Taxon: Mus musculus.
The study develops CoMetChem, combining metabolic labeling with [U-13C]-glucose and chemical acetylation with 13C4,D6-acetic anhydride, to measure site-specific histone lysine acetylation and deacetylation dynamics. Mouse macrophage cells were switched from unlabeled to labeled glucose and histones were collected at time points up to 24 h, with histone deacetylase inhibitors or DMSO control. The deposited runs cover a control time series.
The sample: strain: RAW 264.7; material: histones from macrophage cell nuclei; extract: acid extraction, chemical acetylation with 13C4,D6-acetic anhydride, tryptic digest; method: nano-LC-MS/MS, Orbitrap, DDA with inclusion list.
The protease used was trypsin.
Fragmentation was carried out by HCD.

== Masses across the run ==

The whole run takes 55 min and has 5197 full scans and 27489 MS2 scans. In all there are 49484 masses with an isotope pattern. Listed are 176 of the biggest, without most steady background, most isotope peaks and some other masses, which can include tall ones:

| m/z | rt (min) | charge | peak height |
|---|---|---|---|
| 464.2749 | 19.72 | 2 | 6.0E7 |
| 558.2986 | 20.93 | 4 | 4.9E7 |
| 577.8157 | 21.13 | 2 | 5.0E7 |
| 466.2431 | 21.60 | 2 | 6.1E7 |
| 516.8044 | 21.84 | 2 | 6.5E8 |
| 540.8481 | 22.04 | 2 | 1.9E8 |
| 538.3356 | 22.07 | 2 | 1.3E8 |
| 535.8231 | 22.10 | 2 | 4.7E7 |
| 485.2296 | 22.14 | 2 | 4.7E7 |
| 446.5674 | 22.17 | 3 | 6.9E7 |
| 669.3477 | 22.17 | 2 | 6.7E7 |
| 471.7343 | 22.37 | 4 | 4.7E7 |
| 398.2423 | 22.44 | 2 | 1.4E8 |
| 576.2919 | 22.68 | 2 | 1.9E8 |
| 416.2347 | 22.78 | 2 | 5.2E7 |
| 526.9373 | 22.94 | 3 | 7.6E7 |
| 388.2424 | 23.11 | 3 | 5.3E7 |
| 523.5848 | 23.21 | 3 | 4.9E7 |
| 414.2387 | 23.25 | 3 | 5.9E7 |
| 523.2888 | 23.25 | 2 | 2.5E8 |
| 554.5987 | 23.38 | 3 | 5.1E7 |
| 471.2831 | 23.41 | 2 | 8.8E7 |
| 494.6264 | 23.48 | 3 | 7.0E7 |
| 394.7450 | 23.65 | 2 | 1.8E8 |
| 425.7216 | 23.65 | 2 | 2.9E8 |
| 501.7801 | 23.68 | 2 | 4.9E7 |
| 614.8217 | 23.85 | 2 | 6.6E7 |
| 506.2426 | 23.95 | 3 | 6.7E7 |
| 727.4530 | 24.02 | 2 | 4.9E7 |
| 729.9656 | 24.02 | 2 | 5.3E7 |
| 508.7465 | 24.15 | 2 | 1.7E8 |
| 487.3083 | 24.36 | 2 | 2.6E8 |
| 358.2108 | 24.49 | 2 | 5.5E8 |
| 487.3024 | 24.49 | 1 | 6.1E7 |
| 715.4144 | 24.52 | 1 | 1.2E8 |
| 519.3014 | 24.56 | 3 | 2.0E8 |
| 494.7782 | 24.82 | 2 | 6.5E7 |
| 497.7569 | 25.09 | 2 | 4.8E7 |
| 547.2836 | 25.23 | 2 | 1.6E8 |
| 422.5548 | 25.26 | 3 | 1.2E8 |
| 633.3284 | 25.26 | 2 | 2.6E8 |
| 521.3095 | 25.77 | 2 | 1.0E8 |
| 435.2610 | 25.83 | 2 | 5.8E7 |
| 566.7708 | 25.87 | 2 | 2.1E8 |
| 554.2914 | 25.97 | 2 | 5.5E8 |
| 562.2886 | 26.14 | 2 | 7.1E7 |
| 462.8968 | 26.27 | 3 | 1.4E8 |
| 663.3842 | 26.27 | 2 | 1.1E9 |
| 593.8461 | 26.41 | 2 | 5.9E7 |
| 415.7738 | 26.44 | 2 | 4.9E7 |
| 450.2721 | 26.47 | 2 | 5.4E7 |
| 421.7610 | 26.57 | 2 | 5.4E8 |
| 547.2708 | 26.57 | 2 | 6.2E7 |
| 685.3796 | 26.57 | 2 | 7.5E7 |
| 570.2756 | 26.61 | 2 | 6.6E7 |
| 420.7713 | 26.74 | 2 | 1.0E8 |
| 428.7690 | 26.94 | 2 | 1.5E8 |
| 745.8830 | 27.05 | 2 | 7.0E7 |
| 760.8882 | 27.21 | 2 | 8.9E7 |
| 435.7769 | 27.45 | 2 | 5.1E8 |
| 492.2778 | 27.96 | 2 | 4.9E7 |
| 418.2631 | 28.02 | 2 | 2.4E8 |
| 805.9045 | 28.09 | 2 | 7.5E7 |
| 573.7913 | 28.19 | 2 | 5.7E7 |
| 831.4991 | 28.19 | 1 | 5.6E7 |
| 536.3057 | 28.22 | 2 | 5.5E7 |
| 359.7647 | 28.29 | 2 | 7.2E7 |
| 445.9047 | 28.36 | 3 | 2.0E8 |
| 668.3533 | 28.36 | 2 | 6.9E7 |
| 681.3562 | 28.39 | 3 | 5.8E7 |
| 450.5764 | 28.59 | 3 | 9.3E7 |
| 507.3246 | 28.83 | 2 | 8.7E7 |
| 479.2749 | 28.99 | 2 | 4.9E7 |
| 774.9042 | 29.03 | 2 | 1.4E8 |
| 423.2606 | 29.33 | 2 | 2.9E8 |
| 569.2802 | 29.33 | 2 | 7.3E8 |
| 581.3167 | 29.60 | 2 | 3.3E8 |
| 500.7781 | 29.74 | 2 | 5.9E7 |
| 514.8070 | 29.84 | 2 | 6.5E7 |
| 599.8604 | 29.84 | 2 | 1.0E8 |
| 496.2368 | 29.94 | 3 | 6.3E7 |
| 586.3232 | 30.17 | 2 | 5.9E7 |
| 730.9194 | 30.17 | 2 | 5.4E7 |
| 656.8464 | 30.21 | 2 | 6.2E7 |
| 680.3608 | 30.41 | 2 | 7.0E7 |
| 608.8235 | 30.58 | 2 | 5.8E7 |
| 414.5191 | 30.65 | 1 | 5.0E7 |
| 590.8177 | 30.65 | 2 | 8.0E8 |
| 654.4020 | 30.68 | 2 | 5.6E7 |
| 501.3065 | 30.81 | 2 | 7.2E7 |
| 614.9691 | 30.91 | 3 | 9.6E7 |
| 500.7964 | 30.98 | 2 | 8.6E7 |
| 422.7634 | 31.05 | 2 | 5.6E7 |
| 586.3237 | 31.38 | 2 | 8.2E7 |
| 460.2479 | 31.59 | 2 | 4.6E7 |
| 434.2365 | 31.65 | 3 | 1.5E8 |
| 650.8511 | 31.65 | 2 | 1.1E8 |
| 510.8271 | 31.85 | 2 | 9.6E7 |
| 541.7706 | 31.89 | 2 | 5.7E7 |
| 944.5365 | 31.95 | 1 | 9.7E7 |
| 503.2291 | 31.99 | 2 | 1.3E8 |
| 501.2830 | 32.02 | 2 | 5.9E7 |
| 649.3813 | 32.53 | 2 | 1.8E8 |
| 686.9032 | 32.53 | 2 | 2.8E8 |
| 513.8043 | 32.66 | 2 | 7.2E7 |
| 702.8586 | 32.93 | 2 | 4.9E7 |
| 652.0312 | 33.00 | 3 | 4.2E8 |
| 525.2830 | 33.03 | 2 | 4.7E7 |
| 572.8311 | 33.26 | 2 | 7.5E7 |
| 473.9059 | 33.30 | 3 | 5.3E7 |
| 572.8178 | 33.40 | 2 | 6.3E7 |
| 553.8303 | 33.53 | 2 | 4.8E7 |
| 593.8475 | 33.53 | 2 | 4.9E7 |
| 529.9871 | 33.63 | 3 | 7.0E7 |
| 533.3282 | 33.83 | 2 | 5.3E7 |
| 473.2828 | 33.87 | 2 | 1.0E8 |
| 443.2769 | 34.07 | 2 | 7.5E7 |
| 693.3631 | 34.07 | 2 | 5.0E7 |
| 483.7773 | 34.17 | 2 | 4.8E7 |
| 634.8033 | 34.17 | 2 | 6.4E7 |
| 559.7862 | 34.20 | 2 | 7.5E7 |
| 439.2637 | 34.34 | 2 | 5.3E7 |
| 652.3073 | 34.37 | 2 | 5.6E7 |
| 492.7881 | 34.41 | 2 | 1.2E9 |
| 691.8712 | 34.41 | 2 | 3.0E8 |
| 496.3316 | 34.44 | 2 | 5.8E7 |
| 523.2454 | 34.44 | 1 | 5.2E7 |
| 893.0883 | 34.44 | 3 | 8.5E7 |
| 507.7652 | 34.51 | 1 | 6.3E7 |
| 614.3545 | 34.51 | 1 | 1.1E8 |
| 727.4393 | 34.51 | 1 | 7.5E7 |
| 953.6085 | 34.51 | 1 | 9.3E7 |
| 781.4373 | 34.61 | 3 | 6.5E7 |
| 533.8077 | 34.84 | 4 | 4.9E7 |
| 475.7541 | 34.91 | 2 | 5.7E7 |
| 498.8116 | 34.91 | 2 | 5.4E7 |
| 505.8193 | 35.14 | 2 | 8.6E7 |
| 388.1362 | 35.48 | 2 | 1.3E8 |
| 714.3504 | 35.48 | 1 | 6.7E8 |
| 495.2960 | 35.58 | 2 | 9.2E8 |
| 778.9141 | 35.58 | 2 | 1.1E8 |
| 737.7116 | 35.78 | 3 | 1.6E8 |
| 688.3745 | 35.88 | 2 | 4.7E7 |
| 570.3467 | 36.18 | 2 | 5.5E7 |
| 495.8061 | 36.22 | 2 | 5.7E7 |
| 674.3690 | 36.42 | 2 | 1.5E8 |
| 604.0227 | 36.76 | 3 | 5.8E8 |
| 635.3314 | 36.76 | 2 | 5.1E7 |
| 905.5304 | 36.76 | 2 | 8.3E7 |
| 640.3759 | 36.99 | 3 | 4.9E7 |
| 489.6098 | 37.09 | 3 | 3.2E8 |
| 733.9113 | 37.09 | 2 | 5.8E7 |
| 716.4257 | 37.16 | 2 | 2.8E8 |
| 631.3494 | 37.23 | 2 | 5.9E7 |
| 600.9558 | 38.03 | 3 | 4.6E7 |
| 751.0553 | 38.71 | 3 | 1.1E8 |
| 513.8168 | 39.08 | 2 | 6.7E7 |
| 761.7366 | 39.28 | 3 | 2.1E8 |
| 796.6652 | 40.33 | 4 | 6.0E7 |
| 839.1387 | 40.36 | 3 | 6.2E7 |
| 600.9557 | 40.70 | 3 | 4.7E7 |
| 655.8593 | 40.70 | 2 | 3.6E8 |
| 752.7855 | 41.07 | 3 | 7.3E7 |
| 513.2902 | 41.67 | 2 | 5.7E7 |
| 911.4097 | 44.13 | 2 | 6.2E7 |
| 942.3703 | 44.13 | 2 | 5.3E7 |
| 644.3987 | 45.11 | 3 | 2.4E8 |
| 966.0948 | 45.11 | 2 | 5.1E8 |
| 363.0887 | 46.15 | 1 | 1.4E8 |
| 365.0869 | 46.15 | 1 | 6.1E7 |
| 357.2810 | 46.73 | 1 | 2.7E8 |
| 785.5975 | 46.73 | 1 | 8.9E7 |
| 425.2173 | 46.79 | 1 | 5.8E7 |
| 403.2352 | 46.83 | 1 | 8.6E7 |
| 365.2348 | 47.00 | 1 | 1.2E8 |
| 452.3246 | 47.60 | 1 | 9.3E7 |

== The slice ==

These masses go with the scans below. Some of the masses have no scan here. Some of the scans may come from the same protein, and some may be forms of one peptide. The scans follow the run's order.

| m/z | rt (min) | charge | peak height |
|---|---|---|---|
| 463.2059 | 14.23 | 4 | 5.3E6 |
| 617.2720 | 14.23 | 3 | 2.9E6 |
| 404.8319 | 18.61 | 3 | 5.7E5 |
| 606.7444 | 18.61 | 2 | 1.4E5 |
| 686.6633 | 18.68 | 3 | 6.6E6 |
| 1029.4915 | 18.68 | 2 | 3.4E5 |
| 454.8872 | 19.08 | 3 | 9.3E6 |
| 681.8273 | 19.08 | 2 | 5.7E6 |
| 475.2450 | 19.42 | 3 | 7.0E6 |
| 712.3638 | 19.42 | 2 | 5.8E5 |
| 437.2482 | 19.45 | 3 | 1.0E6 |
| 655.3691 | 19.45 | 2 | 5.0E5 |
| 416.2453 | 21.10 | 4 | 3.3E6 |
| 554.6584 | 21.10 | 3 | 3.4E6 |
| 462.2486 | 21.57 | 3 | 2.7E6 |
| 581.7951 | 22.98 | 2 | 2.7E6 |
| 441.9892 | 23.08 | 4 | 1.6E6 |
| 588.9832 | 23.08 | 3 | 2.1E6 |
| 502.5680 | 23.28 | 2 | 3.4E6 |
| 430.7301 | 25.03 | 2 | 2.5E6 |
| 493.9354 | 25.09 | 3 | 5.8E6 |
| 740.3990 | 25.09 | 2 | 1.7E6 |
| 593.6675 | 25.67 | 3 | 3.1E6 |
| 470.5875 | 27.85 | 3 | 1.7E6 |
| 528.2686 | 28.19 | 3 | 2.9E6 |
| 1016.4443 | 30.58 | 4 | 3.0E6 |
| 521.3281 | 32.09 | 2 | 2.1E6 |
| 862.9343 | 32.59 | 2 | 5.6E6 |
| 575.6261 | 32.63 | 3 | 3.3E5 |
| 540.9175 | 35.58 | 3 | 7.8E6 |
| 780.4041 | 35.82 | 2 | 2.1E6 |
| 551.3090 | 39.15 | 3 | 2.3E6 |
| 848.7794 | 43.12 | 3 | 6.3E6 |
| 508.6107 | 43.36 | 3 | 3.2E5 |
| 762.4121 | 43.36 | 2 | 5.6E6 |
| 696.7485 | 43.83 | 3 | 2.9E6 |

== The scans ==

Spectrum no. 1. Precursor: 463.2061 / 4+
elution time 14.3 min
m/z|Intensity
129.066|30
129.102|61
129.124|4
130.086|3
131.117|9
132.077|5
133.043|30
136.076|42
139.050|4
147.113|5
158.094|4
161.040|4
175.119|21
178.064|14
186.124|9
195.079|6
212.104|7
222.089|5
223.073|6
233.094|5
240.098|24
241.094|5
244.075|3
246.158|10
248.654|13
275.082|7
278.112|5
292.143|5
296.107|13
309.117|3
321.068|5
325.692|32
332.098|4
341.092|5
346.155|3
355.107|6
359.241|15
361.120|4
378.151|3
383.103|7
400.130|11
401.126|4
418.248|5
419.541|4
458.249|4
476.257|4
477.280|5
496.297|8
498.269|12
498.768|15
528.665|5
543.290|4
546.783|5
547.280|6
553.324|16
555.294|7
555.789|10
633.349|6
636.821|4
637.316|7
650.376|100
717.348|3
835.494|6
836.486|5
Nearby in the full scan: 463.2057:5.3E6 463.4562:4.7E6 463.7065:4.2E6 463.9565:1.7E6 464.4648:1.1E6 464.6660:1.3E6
Peptide matches:
- EQC(+57.02)C(+57.02)YNC(+57.02)GKPGHLAR - very strong, 99%
From: CCHC-type zinc finger nucleic acid binding protein (Cnbp, P53996)
Identified fragments: 175.119 y1; 246.158 y2; 359.241 y3; 496.297 y4; 248.654 y4²⁺; 553.324 y5; 650.376 y6; 325.692 y6²⁺; 835.494 y8; 418.248 y8²⁺; 498.269 y9²⁺; 555.294 y10²⁺; 636.821 y11²⁺; 158.094 y1-NH3; 633.349 y6-NH3; 546.783 y10-NH3²⁺; 240.098 b2-H2O; 400.130 b3-H2O; 186.124 int. GK; 275.082 int. NC(+57.02); 278.112 int. YN; 292.143 int. PGH; 321.068 int. C(+57.02)C(+57.02); 346.155 int. C(+57.02)GK; 133.043 immonium C(cam); 136.076 immonium Y; 498.768 y9²⁺ iso1; 547.280 y10-NH3²⁺ iso1

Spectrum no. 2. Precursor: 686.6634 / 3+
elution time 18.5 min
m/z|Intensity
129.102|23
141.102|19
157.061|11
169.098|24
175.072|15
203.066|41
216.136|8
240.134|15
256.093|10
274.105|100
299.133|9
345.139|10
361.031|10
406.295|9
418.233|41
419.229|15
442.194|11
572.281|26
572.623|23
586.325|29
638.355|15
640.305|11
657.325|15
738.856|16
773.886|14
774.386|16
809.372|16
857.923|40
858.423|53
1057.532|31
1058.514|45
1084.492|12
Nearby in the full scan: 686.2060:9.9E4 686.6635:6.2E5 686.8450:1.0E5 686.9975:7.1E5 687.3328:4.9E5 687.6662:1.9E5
Peptide matches:
- SDAAPAASDSKPSSAEPAPSSK - strong, 90%
From: Brain acid soluble protein 1 (Basp1, Q91XV3)
Identified fragments: 418.233 y4; 586.325 y6; 1057.532 y11; 203.066 b2; 274.105 b3; 345.139 b4; 442.194 b5; 129.102 y1-H2O; 216.136 y2-H2O; 256.093 b3-H2O; 175.072 a2; 141.102 int. AP-CO; 169.098 int. AP; 240.134 int. AAP

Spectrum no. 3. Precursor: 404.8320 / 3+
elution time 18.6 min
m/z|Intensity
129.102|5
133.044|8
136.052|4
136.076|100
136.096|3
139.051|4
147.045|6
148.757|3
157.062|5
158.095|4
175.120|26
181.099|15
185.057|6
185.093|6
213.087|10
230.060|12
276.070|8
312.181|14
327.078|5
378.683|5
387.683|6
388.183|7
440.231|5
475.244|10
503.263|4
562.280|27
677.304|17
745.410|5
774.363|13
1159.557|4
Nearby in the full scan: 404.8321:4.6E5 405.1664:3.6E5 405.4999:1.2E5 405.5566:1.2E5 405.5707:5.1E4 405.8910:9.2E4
Peptide matches:
- YC(+57.02)DPDSYHR - very strong, 99%
From: Splicing factor U2AF 65 kDa subunit (U2af2, P26369)
Identified fragments: 175.120 y1; 312.181 y2; 475.244 y3; 562.280 y4; 677.304 y5; 774.363 y6; 387.683 y6²⁺; 158.095 y1-NH3; 378.683 y6-H2O²⁺; 185.093 int. DP-CO; 213.087 int. DP; 133.044 immonium C(cam); 136.076 immonium Y

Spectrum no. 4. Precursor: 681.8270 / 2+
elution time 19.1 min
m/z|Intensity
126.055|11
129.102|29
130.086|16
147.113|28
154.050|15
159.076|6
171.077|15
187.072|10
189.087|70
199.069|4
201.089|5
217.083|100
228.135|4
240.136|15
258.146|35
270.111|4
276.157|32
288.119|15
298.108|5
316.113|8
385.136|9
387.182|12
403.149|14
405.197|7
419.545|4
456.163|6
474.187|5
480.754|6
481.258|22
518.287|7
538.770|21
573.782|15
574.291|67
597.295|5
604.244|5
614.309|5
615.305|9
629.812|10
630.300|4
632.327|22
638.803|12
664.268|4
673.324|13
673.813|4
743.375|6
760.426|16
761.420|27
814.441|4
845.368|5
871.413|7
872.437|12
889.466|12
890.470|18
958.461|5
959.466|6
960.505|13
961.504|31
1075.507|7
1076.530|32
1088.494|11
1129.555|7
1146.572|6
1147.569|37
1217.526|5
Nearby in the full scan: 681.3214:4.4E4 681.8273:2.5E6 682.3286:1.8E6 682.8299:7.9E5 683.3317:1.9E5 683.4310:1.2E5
Peptide matches:
- SEADAEKNLEEK - very strong, 99%
From: Nucleolin (Ncl, P09405)
Identified fragments: 147.113 y1; 276.157 y2; 405.197 y3; 518.287 y4; 632.327 y5; 760.426 y6; 889.466 y7; 960.505 y8; 480.754 y8²⁺; 1146.572 y10; 573.782 y10²⁺; 217.083 b2; 288.119 b3; 403.149 b4; 474.187 b5; 845.368 b8; 958.461 b9; 129.102 y1-H2O; 130.086 y1-NH3; 258.146 y2-H2O; 387.182 y3-H2O; 614.309 y5-H2O; 615.305 y5-NH3; 872.437 y7-NH3; 1129.555 y10-NH3; 199.069 b2-H2O; 270.111 b3-H2O; 385.136 b4-H2O; 456.163 b5-H2O; 189.087 a2; 159.076 int. AD-CO; 187.072 int. AD; 201.089 int. EA; 228.135 int. NL; 316.113 int. EAD; 959.466 b9 iso1

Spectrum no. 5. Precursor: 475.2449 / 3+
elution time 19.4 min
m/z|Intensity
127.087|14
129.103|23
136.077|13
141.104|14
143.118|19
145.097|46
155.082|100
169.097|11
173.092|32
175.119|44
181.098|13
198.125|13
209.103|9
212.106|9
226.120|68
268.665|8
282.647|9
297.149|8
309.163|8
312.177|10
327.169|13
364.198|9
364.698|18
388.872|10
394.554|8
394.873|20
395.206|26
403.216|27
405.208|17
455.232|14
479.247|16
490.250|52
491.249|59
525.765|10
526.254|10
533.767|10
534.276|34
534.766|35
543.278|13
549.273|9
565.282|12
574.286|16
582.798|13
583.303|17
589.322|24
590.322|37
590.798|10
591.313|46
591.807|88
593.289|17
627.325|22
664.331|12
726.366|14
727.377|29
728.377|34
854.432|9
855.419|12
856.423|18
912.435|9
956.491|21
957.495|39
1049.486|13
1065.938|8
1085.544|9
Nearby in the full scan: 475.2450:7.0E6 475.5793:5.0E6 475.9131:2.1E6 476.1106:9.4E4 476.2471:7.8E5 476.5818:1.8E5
Peptide matches:
- ATAPQTQHVSPMR - very strong, 99%
From: Elongation factor 1-delta (Eef1d, P57776)
Identified fragments: 175.119 y1; 403.216 y3; 490.250 y4; 589.322 y5; 726.366 y6; 854.432 y7; 590.798 y10²⁺; 173.092 b2; 533.767 y9-NH3²⁺; 155.082 b2-H2O; 226.120 b3-H2O; 145.097 a2; 327.169 int. PQT

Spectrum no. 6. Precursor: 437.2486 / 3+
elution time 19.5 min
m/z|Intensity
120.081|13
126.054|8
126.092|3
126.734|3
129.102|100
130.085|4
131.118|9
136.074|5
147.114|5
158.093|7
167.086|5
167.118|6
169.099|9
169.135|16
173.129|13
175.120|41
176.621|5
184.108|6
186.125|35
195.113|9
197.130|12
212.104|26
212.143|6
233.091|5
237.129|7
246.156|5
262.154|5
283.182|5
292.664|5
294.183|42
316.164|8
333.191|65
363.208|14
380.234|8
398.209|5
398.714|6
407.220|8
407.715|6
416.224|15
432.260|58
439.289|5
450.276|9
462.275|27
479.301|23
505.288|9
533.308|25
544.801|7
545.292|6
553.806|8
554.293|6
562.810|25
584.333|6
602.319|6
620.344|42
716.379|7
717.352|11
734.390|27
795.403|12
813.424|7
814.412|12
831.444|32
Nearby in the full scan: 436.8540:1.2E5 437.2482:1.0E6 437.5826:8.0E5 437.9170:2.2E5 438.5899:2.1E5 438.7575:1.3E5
Peptide matches:
- GKPPVPNSTVSAR - very strong, 99%
From: Treacle protein (Tcof1, O08784)
Identified fragments: 175.120 y1; 246.156 y2; 333.191 y3; 432.260 y4; 533.308 y5; 620.344 y6; 734.390 y7; 831.444 y8; 416.224 y8²⁺; 562.810 y11²⁺; 186.125 b2; 283.182 b3; 380.234 b4; 479.301 b5; 158.093 y1-NH3; 316.164 y3-NH3; 602.319 y6-H2O; 716.379 y7-H2O; 717.352 y7-NH3; 813.424 y8-H2O; 814.412 y8-NH3; 407.220 y8-H2O²⁺; 407.715 y8-NH3²⁺; 505.288 y10-H2O²⁺; 553.806 y11-H2O²⁺; 554.293 y11-NH3²⁺; 169.099 b2-NH3; 363.208 b4-NH3; 462.275 b5-NH3; 167.118 int. PP-CO; 169.135 int. PV-CO; 184.108 int. PN-CO; 195.113 int. PP; 197.130 int. PV; 212.104 int. PN; 294.183 int. PPV; 398.209 int. VPNS

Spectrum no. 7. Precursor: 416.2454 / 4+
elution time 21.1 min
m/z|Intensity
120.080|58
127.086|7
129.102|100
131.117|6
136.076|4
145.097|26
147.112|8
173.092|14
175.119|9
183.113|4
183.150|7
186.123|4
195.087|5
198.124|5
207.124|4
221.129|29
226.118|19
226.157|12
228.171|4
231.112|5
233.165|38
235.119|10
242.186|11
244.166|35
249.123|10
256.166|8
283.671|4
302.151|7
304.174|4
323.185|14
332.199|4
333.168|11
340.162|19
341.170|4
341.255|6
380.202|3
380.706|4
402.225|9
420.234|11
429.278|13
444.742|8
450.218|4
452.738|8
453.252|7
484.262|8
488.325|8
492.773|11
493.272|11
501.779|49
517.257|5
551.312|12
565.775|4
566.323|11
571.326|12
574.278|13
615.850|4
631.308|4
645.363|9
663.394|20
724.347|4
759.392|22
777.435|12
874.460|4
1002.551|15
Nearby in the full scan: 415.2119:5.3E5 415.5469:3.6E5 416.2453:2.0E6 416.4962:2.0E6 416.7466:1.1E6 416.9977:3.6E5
Peptide matches:
- ATFIKVPQNPHGKPK - very strong, 99%
From: Nucleolin (Ncl, P09405)
Identified fragments: 147.112 y1; 244.166 y2; 429.278 y4; 283.671 y5²⁺; 663.394 y6; 332.199 y6²⁺; 777.435 y7; 453.252 y8²⁺; 1002.551 y9; 501.779 y9²⁺; 551.312 y10²⁺; 173.092 b2; 129.102 y1-H2O; 380.706 y7-NH3²⁺; 444.742 y8-NH3²⁺; 493.272 y9-NH3²⁺; 302.151 b3-H2O; 145.097 a2; 323.185 int. HGK; 340.162 int. PQN; 341.255 int. IKV; 420.234 int. PHGK; 488.325 int. FIKV; 120.080 immonium F

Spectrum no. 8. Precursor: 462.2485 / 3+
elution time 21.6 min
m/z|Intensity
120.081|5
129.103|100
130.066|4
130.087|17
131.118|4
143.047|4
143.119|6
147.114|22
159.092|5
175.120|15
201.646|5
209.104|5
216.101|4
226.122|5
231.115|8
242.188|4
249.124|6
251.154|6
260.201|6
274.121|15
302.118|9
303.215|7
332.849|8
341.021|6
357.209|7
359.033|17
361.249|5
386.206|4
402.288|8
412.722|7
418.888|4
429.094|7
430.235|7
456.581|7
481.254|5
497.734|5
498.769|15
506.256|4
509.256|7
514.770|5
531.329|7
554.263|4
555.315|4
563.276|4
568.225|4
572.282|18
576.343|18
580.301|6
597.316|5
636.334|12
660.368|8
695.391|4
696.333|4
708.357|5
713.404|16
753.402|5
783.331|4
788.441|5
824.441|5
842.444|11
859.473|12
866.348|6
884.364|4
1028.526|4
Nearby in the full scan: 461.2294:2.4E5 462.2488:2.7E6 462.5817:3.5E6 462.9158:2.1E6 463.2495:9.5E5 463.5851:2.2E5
Peptide matches:
- LKDWEHSQTLK - very strong, 99%
From: Macrophage scavenger receptor types I and II (Msr1, Q3U2C3)
Identified fragments: 147.114 y1; 260.201 y2; 361.249 y3; 576.343 y5; 713.404 y6; 357.209 y6²⁺; 842.444 y7; 1028.526 y8; 514.770 y8²⁺; 572.282 y9²⁺; 636.334 y10²⁺; 242.188 b2; 563.276 b9²⁺; 129.103 y1-H2O; 130.087 y1-NH3; 695.391 y6-H2O; 824.441 y7-H2O; 412.722 y7-H2O²⁺; 506.256 y8-NH3²⁺; 554.263 b9-H2O²⁺; 456.581 p-NH3³⁺; 430.235 int. SQTL; 568.225 int. DWEH; 159.092 immonium W

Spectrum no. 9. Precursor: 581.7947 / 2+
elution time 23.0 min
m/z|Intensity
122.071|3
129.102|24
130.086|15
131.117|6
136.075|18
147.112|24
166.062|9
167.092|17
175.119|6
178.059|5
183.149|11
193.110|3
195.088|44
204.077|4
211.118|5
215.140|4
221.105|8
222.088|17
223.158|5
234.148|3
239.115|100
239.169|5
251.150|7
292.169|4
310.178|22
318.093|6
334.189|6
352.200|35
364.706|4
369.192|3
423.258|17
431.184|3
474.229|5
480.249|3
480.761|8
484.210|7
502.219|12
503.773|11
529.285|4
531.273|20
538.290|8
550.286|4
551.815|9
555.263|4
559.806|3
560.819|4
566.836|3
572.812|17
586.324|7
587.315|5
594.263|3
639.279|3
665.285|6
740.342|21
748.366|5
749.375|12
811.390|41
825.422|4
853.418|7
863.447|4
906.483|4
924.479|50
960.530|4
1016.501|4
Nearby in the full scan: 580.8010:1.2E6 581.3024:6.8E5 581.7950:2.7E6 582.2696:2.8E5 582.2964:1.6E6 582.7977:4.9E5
Peptide matches:
- THLASDDLYK - very strong, 99%
From: Ribosome production factor 2 homolog (Rpf2, Q9JJ80)
Identified fragments: 147.112 y1; 310.178 y2; 423.258 y3; 538.290 y4; 740.342 y6; 811.390 y7; 924.479 y8; 531.273 y9²⁺; 239.115 b2; 352.200 b3; 853.418 b8; 129.102 y1-H2O; 130.086 y1-NH3; 292.169 y2-H2O; 221.105 b2-H2O; 334.189 b3-H2O; 211.118 a2; 223.158 int. HL-CO; 251.150 int. HL; 318.093 int. SDD; 136.075 immonium Y

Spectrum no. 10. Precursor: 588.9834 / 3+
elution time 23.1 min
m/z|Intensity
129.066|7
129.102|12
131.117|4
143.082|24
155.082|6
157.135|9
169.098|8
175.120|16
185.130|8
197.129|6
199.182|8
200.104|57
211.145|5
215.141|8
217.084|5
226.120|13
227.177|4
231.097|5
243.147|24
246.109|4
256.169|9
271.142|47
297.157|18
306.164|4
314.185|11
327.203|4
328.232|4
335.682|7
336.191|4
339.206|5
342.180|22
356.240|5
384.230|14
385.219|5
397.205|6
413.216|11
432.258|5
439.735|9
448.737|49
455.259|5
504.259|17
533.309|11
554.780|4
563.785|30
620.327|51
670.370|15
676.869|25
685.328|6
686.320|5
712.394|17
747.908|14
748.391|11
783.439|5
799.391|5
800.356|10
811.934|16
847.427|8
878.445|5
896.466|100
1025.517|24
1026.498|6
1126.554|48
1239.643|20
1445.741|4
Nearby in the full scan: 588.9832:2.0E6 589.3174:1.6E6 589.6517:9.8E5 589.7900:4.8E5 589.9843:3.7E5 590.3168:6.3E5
Peptide matches:
- AAGAAAIITEPEHTKER - very strong, 99%
From: Protein RCC2 (Rcc2, Q8BK67)
Identified fragments: 175.120 y1; 432.258 y3; 533.309 y4; 670.370 y5; 335.682 y5²⁺; 896.466 y7; 448.737 y7²⁺; 1025.517 y8; 1126.554 y9; 563.785 y9²⁺; 1239.643 y10; 620.327 y10²⁺; 676.869 y11²⁺; 712.394 y12²⁺; 747.908 y13²⁺; 783.439 y14²⁺; 811.934 y15²⁺; 143.082 b2; 200.104 b3; 271.142 b4; 342.180 b5; 413.216 b6; 878.445 y7-H2O; 439.735 y7-H2O²⁺; 504.259 y8-H2O²⁺; 554.780 y9-H2O²⁺; 243.147 a4; 314.185 a5; 129.066 int. AG; 157.135 int. AI-CO; 185.130 int. AI; 197.129 int. IT-H2O; 199.182 int. II-CO; 215.141 int. IT; 227.177 int. II; 231.097 int. TE; 256.169 int. AAI; 327.203 int. AAAI

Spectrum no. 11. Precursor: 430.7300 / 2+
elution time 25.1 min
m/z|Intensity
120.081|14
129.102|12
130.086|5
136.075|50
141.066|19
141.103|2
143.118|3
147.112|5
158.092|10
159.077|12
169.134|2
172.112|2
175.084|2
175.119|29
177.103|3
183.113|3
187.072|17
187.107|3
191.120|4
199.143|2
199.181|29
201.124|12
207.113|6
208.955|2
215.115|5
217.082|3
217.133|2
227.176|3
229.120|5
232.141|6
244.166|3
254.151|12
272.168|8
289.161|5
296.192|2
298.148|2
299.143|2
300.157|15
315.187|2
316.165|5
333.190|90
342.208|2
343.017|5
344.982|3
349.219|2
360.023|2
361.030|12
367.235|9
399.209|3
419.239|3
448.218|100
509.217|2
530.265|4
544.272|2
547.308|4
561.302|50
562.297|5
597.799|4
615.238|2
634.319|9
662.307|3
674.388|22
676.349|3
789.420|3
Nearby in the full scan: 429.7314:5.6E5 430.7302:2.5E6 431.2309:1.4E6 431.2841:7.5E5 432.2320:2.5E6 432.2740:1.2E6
Peptide matches:
- ADLIDTGR - very strong, 99%
From: Macrophage scavenger receptor types I and II (Msr1, Q3U2C3)
Identified fragments: 175.119 y1; 232.141 y2; 333.190 y3; 448.218 y4; 561.302 y5; 674.388 y6; 789.420 y7; 187.072 b2; 300.157 b3; 158.092 y1-NH3; 215.115 y2-NH3; 316.165 y3-NH3; 544.272 y5-NH3; 159.077 a2; 199.181 int. LI-CO; 201.124 int. DL-CO; 217.082 int. DT; 227.176 int. LI; 229.120 int. DL

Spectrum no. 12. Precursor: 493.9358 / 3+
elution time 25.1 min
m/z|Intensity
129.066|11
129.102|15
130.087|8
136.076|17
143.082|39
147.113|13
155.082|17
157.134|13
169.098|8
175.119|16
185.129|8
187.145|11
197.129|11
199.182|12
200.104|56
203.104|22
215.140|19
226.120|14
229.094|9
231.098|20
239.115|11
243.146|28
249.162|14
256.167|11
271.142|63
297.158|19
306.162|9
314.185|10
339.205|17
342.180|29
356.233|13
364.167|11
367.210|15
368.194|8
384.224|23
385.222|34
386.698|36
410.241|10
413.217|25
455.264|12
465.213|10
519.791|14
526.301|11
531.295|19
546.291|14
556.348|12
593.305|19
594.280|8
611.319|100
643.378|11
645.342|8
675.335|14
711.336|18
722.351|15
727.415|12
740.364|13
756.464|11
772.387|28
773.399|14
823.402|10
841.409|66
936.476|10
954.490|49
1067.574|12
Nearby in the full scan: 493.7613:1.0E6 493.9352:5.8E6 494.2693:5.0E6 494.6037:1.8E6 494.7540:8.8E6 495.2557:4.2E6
Against scan 10, this peptide measures about 285.14 Da lighter. Recurring here: that scan's b2, b3, b4, b5 and b6. Shifted by that mass, divided by the ion's charge: scan 10's y3 to 147.113 (y1 here), y5 to 385.222 (y3 here), y7 to 611.319 (y5 here), y7²⁺ to 306.162 (y5²⁺ here), y8 to 740.364 (y6 here).
Peptide matches:
- AAGAAAIITEPEHTK - very strong, 99%
From: Protein RCC2 (Rcc2, Q8BK67)
Identified fragments: 147.113 y1; 385.222 y3; 611.319 y5; 306.162 y5²⁺; 740.364 y6; 841.409 y7; 954.490 y8; 1067.574 y9; 143.082 b2; 200.104 b3; 271.142 b4; 342.180 b5; 413.217 b6; 526.301 b7; 129.102 y1-H2O; 130.087 y1-NH3; 367.210 y3-H2O; 368.194 y3-NH3; 593.305 y5-H2O; 297.158 y5-H2O²⁺; 722.351 y6-H2O; 823.402 y7-H2O; 936.476 y8-H2O; 243.146 a4; 314.185 a5; 129.066 int. AG; 157.134 int. AI-CO; 185.129 int. AI; 187.145 int. IT-CO; 197.129 int. IT-H2O; 203.104 int. TE-CO; 215.140 int. IT; 231.098 int. TE; 239.115 int. HT; 256.167 int. AAI; 364.167 int. PEH; 465.213 int. PEHT

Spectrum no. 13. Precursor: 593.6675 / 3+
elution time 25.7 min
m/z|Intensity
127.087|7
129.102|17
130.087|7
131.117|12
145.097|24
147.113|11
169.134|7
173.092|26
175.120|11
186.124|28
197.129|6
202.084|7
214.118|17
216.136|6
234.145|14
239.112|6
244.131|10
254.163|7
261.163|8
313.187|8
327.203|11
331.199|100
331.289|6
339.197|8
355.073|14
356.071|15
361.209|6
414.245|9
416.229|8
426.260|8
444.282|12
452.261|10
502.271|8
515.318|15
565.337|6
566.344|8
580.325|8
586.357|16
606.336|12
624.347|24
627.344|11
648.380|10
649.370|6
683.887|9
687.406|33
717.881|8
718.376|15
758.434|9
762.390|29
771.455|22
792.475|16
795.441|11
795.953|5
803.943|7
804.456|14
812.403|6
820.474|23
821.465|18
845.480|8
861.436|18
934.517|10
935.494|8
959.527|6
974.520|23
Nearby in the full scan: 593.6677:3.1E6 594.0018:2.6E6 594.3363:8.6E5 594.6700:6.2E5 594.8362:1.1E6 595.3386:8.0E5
Peptide matches:
- ATPRPTPVNSATAALPSK - very strong, 99%
From: Treacle protein (Tcof1, O08784)
Identified fragments: 147.113 y1; 234.145 y2; 331.199 y3; 444.282 y4; 515.318 y5; 586.357 y6; 687.406 y7; 758.434 y8; 845.480 y9; 959.527 y10; 803.943 y16²⁺; 173.092 b2; 624.347 b6; 361.209 b7²⁺; 820.474 b8; 934.517 b9; 129.102 y1-H2O; 130.087 y1-NH3; 216.136 y2-H2O; 313.187 y3-H2O; 795.441 y16-NH3²⁺; 606.336 b6-H2O; 502.271 b10-H2O²⁺; 145.097 a2; 792.475 a8; 169.134 int. PV-CO; 186.124 int. VN-CO; 197.129 int. PV; 202.084 int. NS; 214.118 int. VN; 244.131 int. ATA; 254.163 int. PR; 452.261 int. TPRP; 648.380 int. PRPTPV

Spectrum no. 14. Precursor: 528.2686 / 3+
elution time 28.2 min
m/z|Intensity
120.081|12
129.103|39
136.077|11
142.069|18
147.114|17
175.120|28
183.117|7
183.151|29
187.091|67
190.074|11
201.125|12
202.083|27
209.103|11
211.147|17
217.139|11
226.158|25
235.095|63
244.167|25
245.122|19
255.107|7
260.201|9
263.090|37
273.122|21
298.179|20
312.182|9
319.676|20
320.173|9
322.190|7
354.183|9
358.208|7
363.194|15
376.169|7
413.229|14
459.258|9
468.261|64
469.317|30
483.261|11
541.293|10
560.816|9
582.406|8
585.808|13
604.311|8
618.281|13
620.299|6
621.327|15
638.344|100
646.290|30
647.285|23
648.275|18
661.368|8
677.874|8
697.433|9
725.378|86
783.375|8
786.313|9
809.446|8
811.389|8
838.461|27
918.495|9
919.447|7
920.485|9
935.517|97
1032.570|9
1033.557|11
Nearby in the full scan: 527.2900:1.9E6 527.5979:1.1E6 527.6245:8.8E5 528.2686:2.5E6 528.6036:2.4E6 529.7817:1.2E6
Peptide matches:
- MMLSGGAPLSPQTHR - very strong, 99%
From: Long-chain-fatty-acid--CoA ligase 4 (Acsl4, Q9QUJ7)
Identified fragments: 175.120 y1; 312.182 y2; 413.229 y3; 541.293 y4; 638.344 y5; 319.676 y5²⁺; 725.378 y6; 363.194 y6²⁺; 838.461 y7; 935.517 y8; 468.261 y8²⁺; 604.311 y12²⁺; 263.090 b2; 376.169 b3; 621.327 y5-NH3; 354.183 y6-H2O²⁺; 918.495 y8-NH3; 459.258 y8-H2O²⁺; 235.095 a2; 183.117 int. LS-H2O; 183.151 int. PL-CO; 201.125 int. LS; 202.083 int. SGG; 211.147 int. PL; 273.122 int. SGGA; 298.179 int. PLS

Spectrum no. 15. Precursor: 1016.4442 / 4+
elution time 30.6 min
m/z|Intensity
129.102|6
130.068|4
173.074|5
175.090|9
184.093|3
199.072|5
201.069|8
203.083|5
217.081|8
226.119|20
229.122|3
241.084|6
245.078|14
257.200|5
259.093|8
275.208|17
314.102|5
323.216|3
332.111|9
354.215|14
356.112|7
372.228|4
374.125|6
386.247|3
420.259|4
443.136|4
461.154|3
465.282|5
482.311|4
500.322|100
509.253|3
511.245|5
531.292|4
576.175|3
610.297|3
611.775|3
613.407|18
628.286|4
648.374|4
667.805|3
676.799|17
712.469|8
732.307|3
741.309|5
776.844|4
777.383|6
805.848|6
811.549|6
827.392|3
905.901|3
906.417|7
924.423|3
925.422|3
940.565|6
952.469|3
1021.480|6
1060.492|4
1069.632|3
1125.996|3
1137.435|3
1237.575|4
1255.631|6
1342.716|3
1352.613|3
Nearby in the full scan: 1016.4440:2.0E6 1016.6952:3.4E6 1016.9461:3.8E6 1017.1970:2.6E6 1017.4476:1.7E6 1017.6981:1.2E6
Peptide matches:
- MAPPPKEVEEDSEDEEMSEDEDDSSGEEEVVIPQKK - strong, 90%
From: Nucleolin (Ncl, P09405)
Identified fragments: 275.208 y2; 500.322 y4; 613.407 y5; 712.469 y6; 811.549 y7; 940.565 y8; 1069.632 y9; 1342.716 y12; 1060.492 y19²⁺; 1125.996 y20²⁺; 203.083 b2; 129.102 y1-H2O; 257.200 y2-H2O; 386.247 y3-NH3; 482.311 y4-H2O; 175.090 a2; 332.111 int. EDS; 354.215 int. PQK; 420.259 int. PPPK; 461.154 int. EEDS; 648.374 int. PPPKEV

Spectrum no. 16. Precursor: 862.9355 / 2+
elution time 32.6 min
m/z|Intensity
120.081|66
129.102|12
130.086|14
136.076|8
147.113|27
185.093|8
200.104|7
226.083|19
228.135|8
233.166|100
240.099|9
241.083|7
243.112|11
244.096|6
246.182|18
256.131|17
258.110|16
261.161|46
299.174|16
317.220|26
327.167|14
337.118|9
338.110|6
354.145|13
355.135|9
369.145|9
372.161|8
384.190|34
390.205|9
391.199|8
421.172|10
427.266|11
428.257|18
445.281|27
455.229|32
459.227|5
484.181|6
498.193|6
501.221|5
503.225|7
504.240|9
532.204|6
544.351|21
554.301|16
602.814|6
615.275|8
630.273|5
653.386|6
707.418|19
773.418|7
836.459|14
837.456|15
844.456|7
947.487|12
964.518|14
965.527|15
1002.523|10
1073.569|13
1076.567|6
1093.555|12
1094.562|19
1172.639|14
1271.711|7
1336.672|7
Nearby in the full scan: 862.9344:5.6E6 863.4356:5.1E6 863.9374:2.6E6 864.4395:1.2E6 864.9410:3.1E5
Peptide matches:
- FLENQEQEYVQAVK - very strong, 99%
From: Annexin A1 (Anxa1, P10107)
Identified fragments: 147.113 y1; 246.182 y2; 317.220 y3; 445.281 y4; 544.351 y5; 707.418 y6; 836.459 y7; 964.518 y8; 1093.555 y9; 261.161 b2; 390.205 b3; 504.240 b4; 129.102 y1-H2O; 130.086 y1-NH3; 427.266 y4-H2O; 428.257 y4-NH3; 947.487 y8-NH3; 615.275 b5-NH3; 233.166 a2; 200.104 int. QA; 226.083 int. EN-H2O; 228.135 int. VQ; 240.099 int. QE-H2O; 243.112 int. NQ; 244.096 int. EN; 258.110 int. QE; 299.174 int. VQA; 391.199 int. YVQ; 421.172 int. QEY; 120.081 immonium F; 136.076 immonium Y; 837.456 y7 iso1; 965.527 y8 iso1

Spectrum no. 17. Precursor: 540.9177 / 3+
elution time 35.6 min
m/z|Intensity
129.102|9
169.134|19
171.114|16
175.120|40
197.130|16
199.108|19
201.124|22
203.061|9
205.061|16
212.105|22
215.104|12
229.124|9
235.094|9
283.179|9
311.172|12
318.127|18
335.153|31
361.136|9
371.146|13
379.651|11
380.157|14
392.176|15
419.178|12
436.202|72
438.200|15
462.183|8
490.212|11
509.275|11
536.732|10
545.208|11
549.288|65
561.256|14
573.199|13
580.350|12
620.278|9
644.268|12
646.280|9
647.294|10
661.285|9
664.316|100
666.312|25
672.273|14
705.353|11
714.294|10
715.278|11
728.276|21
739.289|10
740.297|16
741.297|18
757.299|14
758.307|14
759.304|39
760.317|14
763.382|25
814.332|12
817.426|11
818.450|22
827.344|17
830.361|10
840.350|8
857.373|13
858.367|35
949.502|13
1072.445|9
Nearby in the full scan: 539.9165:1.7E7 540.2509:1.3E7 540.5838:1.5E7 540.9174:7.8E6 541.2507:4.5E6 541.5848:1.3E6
Peptide matches: no reliable match

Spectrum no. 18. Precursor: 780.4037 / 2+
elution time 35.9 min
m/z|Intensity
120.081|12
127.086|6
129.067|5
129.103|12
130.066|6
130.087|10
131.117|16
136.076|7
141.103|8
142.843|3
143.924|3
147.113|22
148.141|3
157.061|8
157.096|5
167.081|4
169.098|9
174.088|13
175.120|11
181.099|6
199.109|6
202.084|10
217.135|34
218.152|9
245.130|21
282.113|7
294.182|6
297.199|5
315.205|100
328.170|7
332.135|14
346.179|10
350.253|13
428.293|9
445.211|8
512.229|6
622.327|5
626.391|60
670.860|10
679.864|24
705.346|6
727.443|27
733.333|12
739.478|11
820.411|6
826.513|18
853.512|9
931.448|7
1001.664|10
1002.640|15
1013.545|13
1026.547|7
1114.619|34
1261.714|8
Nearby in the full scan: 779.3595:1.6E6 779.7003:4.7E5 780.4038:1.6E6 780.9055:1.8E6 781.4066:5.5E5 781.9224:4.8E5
Peptide matches:
- NSPFTC(+57.02)NLPTLPAK - very strong, 99%
From: Neutrophil cytosol factor 4 (Ncf4, B6DT57)
Identified fragments: 147.113 y1; 218.152 y2; 315.205 y3; 428.293 y4; 626.391 y6; 739.478 y7; 853.512 y8; 1013.545 y9; 1114.619 y10; 679.864 y12²⁺; 202.084 b2; 129.103 y1-H2O; 130.087 y1-NH3; 622.327 y11-H2O²⁺; 670.860 y12-H2O²⁺; 282.113 b3-NH3; 174.088 a2; 141.103 int. PA-CO; 169.098 int. PA; 181.099 int. PT-H2O; 199.109 int. PT; 217.135 int. PF-CO; 245.130 int. PF; 328.170 int. PFT-H2O; 346.179 int. PFT; 120.081 immonium F

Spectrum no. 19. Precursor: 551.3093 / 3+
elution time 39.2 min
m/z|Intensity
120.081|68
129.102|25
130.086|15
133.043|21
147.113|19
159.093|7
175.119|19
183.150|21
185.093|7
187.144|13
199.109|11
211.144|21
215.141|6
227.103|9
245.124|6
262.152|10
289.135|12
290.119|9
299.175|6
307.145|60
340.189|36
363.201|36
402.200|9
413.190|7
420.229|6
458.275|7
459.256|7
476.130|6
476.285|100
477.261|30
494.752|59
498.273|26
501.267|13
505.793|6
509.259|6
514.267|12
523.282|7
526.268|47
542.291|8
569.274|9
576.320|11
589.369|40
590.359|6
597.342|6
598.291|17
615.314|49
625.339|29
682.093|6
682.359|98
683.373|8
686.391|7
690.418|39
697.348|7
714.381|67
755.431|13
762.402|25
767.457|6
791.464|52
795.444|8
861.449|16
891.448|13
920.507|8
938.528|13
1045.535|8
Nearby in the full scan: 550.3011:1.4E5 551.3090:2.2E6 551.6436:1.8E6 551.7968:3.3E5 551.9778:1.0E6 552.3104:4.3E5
Peptide matches:
- KGTDVNVFTTILTSR - very strong, 99%
From: Annexin A1 (Anxa1, P10107)
Identified fragments: 175.119 y1; 262.152 y2; 363.201 y3; 476.285 y4; 589.369 y5; 690.418 y6; 791.464 y7; 938.528 y8; 576.320 y10²⁺; 683.373 y12²⁺; 762.402 y14²⁺; 402.200 b4; 501.267 b5; 615.314 b6; 714.381 b7; 861.449 b8; 245.124 y2-NH3; 458.275 y4-H2O; 459.256 y4-NH3; 598.291 b6-NH3; 697.348 b7-NH3; 1045.535 b10-H2O; 187.144 int. TI-CO; 215.141 int. TI; 120.081 immonium F

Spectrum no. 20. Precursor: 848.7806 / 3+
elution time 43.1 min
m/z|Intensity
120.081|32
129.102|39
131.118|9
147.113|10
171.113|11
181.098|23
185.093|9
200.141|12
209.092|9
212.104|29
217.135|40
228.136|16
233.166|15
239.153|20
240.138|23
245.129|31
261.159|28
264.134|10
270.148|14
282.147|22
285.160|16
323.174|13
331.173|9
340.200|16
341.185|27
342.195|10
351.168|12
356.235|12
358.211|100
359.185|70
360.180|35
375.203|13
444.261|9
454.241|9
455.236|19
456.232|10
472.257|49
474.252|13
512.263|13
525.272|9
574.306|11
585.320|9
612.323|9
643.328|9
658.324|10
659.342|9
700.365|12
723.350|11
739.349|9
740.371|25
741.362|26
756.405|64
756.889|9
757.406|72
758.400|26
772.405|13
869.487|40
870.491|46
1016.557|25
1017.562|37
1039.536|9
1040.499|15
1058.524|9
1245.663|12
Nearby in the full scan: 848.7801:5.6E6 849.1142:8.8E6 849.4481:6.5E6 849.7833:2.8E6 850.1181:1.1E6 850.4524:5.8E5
Peptide matches:
- QKVEGSEPTTPFNLFIGNLNPNK - strong, 90%
From: Nucleolin (Ncl, P09405)
Identified fragments: 147.113 y1; 261.159 y2; 358.211 y3; 472.257 y4; 756.405 y7; 869.487 y8; 1016.557 y9; 356.235 b3; 129.102 y1-H2O; 340.200 y3-H2O; 341.185 y3-NH3; 455.236 y4-NH3; 239.153 b2-H2O; 240.138 b2-NH3; 120.081 b2-H2O²⁺; 525.272 b5-NH3; 740.371 b7-H2O; 1040.499 b10-NH3; 285.160 int. IGN; 375.203 int. FNL; 658.324 int. PTTPFN

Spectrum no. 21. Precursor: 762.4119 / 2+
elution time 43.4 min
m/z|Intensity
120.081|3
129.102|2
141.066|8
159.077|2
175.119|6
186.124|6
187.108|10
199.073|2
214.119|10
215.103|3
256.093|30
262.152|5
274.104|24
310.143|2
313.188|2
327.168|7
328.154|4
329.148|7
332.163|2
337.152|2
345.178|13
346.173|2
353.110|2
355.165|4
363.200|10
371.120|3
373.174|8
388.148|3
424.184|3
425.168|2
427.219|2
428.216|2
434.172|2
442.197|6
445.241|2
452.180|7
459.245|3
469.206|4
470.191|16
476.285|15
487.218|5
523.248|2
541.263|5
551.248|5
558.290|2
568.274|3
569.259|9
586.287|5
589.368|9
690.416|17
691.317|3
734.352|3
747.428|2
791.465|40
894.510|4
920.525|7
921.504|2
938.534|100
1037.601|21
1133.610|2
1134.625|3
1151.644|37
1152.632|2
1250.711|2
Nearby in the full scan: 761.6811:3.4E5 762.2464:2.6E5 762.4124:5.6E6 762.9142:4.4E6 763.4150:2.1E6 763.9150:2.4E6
Compared with scan 19, this peptide measures about 128.10 Da lighter. Recurring here: scan 19's y1, y2, y3, y4, y5, y6, y7 and y8. Shifted by that mass: that scan's b4 to 274.104 (b3 here), b5 to 373.174 (b4 here), b6 to 487.218 (b5 here), b7 to 586.287 (b6 here).
Peptide matches:
- GTDVNVFTTILTSR - very strong, 99%
From: Annexin A1 (Anxa1, P10107)
Identified fragments: 175.119 y1; 262.152 y2; 363.200 y3; 476.285 y4; 589.368 y5; 690.416 y6; 791.465 y7; 938.534 y8; 1037.601 y9; 1151.644 y10; 1250.711 y11; 159.077 b2; 274.104 b3; 373.174 b4; 487.218 b5; 586.287 b6; 346.173 y3-NH3; 920.525 y8-H2O; 921.504 y8-NH3; 1134.625 y10-NH3; 141.066 b2-H2O; 256.093 b3-H2O; 355.165 b4-H2O; 469.206 b5-H2O; 470.191 b5-NH3; 568.274 b6-H2O; 569.259 b6-NH3; 345.178 a4; 558.290 a6; 186.124 int. VN-CO; 187.108 int. DV-CO; 214.119 int. VN; 215.103 int. DV; 313.188 int. VNV; 329.148 int. DVN; 428.216 int. DVNV; 120.081 immonium F

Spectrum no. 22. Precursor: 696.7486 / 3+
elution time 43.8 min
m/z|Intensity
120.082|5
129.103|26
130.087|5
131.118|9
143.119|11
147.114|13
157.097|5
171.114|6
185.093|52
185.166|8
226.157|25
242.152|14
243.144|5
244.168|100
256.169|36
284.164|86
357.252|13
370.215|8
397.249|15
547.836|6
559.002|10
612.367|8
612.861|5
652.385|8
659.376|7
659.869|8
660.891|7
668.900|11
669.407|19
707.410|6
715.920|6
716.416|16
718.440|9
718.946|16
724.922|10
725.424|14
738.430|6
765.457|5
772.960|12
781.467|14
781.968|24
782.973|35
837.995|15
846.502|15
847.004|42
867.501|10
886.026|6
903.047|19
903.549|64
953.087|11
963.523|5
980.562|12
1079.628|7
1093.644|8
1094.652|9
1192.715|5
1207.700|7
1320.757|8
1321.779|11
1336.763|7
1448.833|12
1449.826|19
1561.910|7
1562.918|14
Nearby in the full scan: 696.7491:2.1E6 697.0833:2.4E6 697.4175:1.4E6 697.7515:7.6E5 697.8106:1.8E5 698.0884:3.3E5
Peptide matches:
- (+42.01)-AAVLQQVLERPELNKLPK - very strong, 99%
From: Nucleoprotein TPR (Tpr, F6ZDS4)
Identified fragments: 147.114 y1; 244.168 y2; 357.252 y3; 547.836 y9²⁺; 612.367 y10²⁺; 668.900 y11²⁺; 718.440 y12²⁺; 846.502 y14²⁺; 903.047 y15²⁺; 185.093 b2; 284.164 b3; 397.249 b4; 129.103 y1-H2O; 130.087 y1-NH3; 226.157 y2-H2O; 837.995 y14-NH3²⁺; 157.097 a2; 256.169 a3; 143.119 int. AV-CO; 171.114 int. AV; 242.152 int. LQ

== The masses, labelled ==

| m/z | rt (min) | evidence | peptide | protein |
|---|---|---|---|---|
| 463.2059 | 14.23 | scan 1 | EQC(+57.02)C(+57.02)YNC(+57.02)GKPGHLAR | Cnbp |
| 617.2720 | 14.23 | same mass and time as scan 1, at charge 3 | EQC(+57.02)C(+57.02)YNC(+57.02)GKPGHLAR | Cnbp |
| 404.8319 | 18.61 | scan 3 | YC(+57.02)DPDSYHR | U2af2 |
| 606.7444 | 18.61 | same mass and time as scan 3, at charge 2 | YC(+57.02)DPDSYHR | U2af2 |
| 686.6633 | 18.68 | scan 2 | SDAAPAASDSKPSSAEPAPSSK | Basp1 |
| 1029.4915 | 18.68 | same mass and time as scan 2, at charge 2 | SDAAPAASDSKPSSAEPAPSSK | Basp1 |
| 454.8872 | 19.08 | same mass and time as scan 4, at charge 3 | SEADAEKNLEEK | Ncl |
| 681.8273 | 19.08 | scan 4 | SEADAEKNLEEK | Ncl |
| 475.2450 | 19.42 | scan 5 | ATAPQTQHVSPMR | Eef1d |
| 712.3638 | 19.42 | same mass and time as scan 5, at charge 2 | ATAPQTQHVSPMR | Eef1d |
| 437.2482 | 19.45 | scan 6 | GKPPVPNSTVSAR | Tcof1 |
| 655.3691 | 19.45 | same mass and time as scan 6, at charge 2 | GKPPVPNSTVSAR | Tcof1 |
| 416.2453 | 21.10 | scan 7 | ATFIKVPQNPHGKPK | Ncl |
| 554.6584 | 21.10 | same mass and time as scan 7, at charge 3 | ATFIKVPQNPHGKPK | Ncl |
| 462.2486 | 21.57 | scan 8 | LKDWEHSQTLK | Msr1 |
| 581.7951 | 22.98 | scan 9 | THLASDDLYK | Rpf2 |
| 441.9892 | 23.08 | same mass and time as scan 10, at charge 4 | AAGAAAIITEPEHTKER | Rcc2 |
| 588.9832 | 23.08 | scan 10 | AAGAAAIITEPEHTKER | Rcc2 |
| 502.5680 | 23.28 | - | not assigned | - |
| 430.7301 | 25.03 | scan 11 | ADLIDTGR | Msr1 |
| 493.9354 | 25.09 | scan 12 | AAGAAAIITEPEHTK | Rcc2 |
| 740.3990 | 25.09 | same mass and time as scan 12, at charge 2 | AAGAAAIITEPEHTK | Rcc2 |
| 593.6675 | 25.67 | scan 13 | ATPRPTPVNSATAALPSK | Tcof1 |
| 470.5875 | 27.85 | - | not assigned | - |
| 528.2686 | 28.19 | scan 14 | MMLSGGAPLSPQTHR | Acsl4 |
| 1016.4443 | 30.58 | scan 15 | MAPPPKEVEEDSEDEEMSEDEDDSSGEEEVVIPQKK | Ncl |
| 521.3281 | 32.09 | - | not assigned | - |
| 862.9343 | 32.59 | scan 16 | FLENQEQEYVQAVK | Anxa1 |
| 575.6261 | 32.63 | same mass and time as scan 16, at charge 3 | FLENQEQEYVQAVK | Anxa1 |
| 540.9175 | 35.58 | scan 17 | not assigned | - |
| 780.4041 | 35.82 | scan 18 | NSPFTC(+57.02)NLPTLPAK | Ncf4 |
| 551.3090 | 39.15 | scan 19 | KGTDVNVFTTILTSR | Anxa1 |
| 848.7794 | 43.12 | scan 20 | QKVEGSEPTTPFNLFIGNLNPNK | Ncl |
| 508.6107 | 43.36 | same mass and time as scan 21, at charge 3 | GTDVNVFTTILTSR | Anxa1 |
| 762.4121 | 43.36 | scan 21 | GTDVNVFTTILTSR | Anxa1 |
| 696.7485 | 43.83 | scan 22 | (+42.01)-AAVLQQVLERPELNKLPK | Tpr |

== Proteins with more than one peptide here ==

- Scans 4, 7, 15 and 20: 4 peptides of Nucleolin (Ncl, P09405). These scans cover residues 17-52, 298-320, 440-451 and 510-524 of its 707 residues.
- Scans 6 and 13: 2 peptides of Treacle protein (Tcof1, O08784). These scans cover residues 103-120 and 715-727 of its 1320 residues.
- Scans 8 and 11: 2 peptides of Macrophage scavenger receptor types I and II (Msr1, Q3U2C3). These scans cover residues 137-144 and 260-270 of its 354 residues.
- Scans 10 and 12: 2 peptides of Protein RCC2 (Rcc2, Q8BK67). These scans cover residues 76-92 of its 520 residues.
- Scans 16, 19 and 21: 3 peptides of Annexin A1 (Anxa1, P10107). These scans cover residues 13-26 and 214-228 of its 346 residues.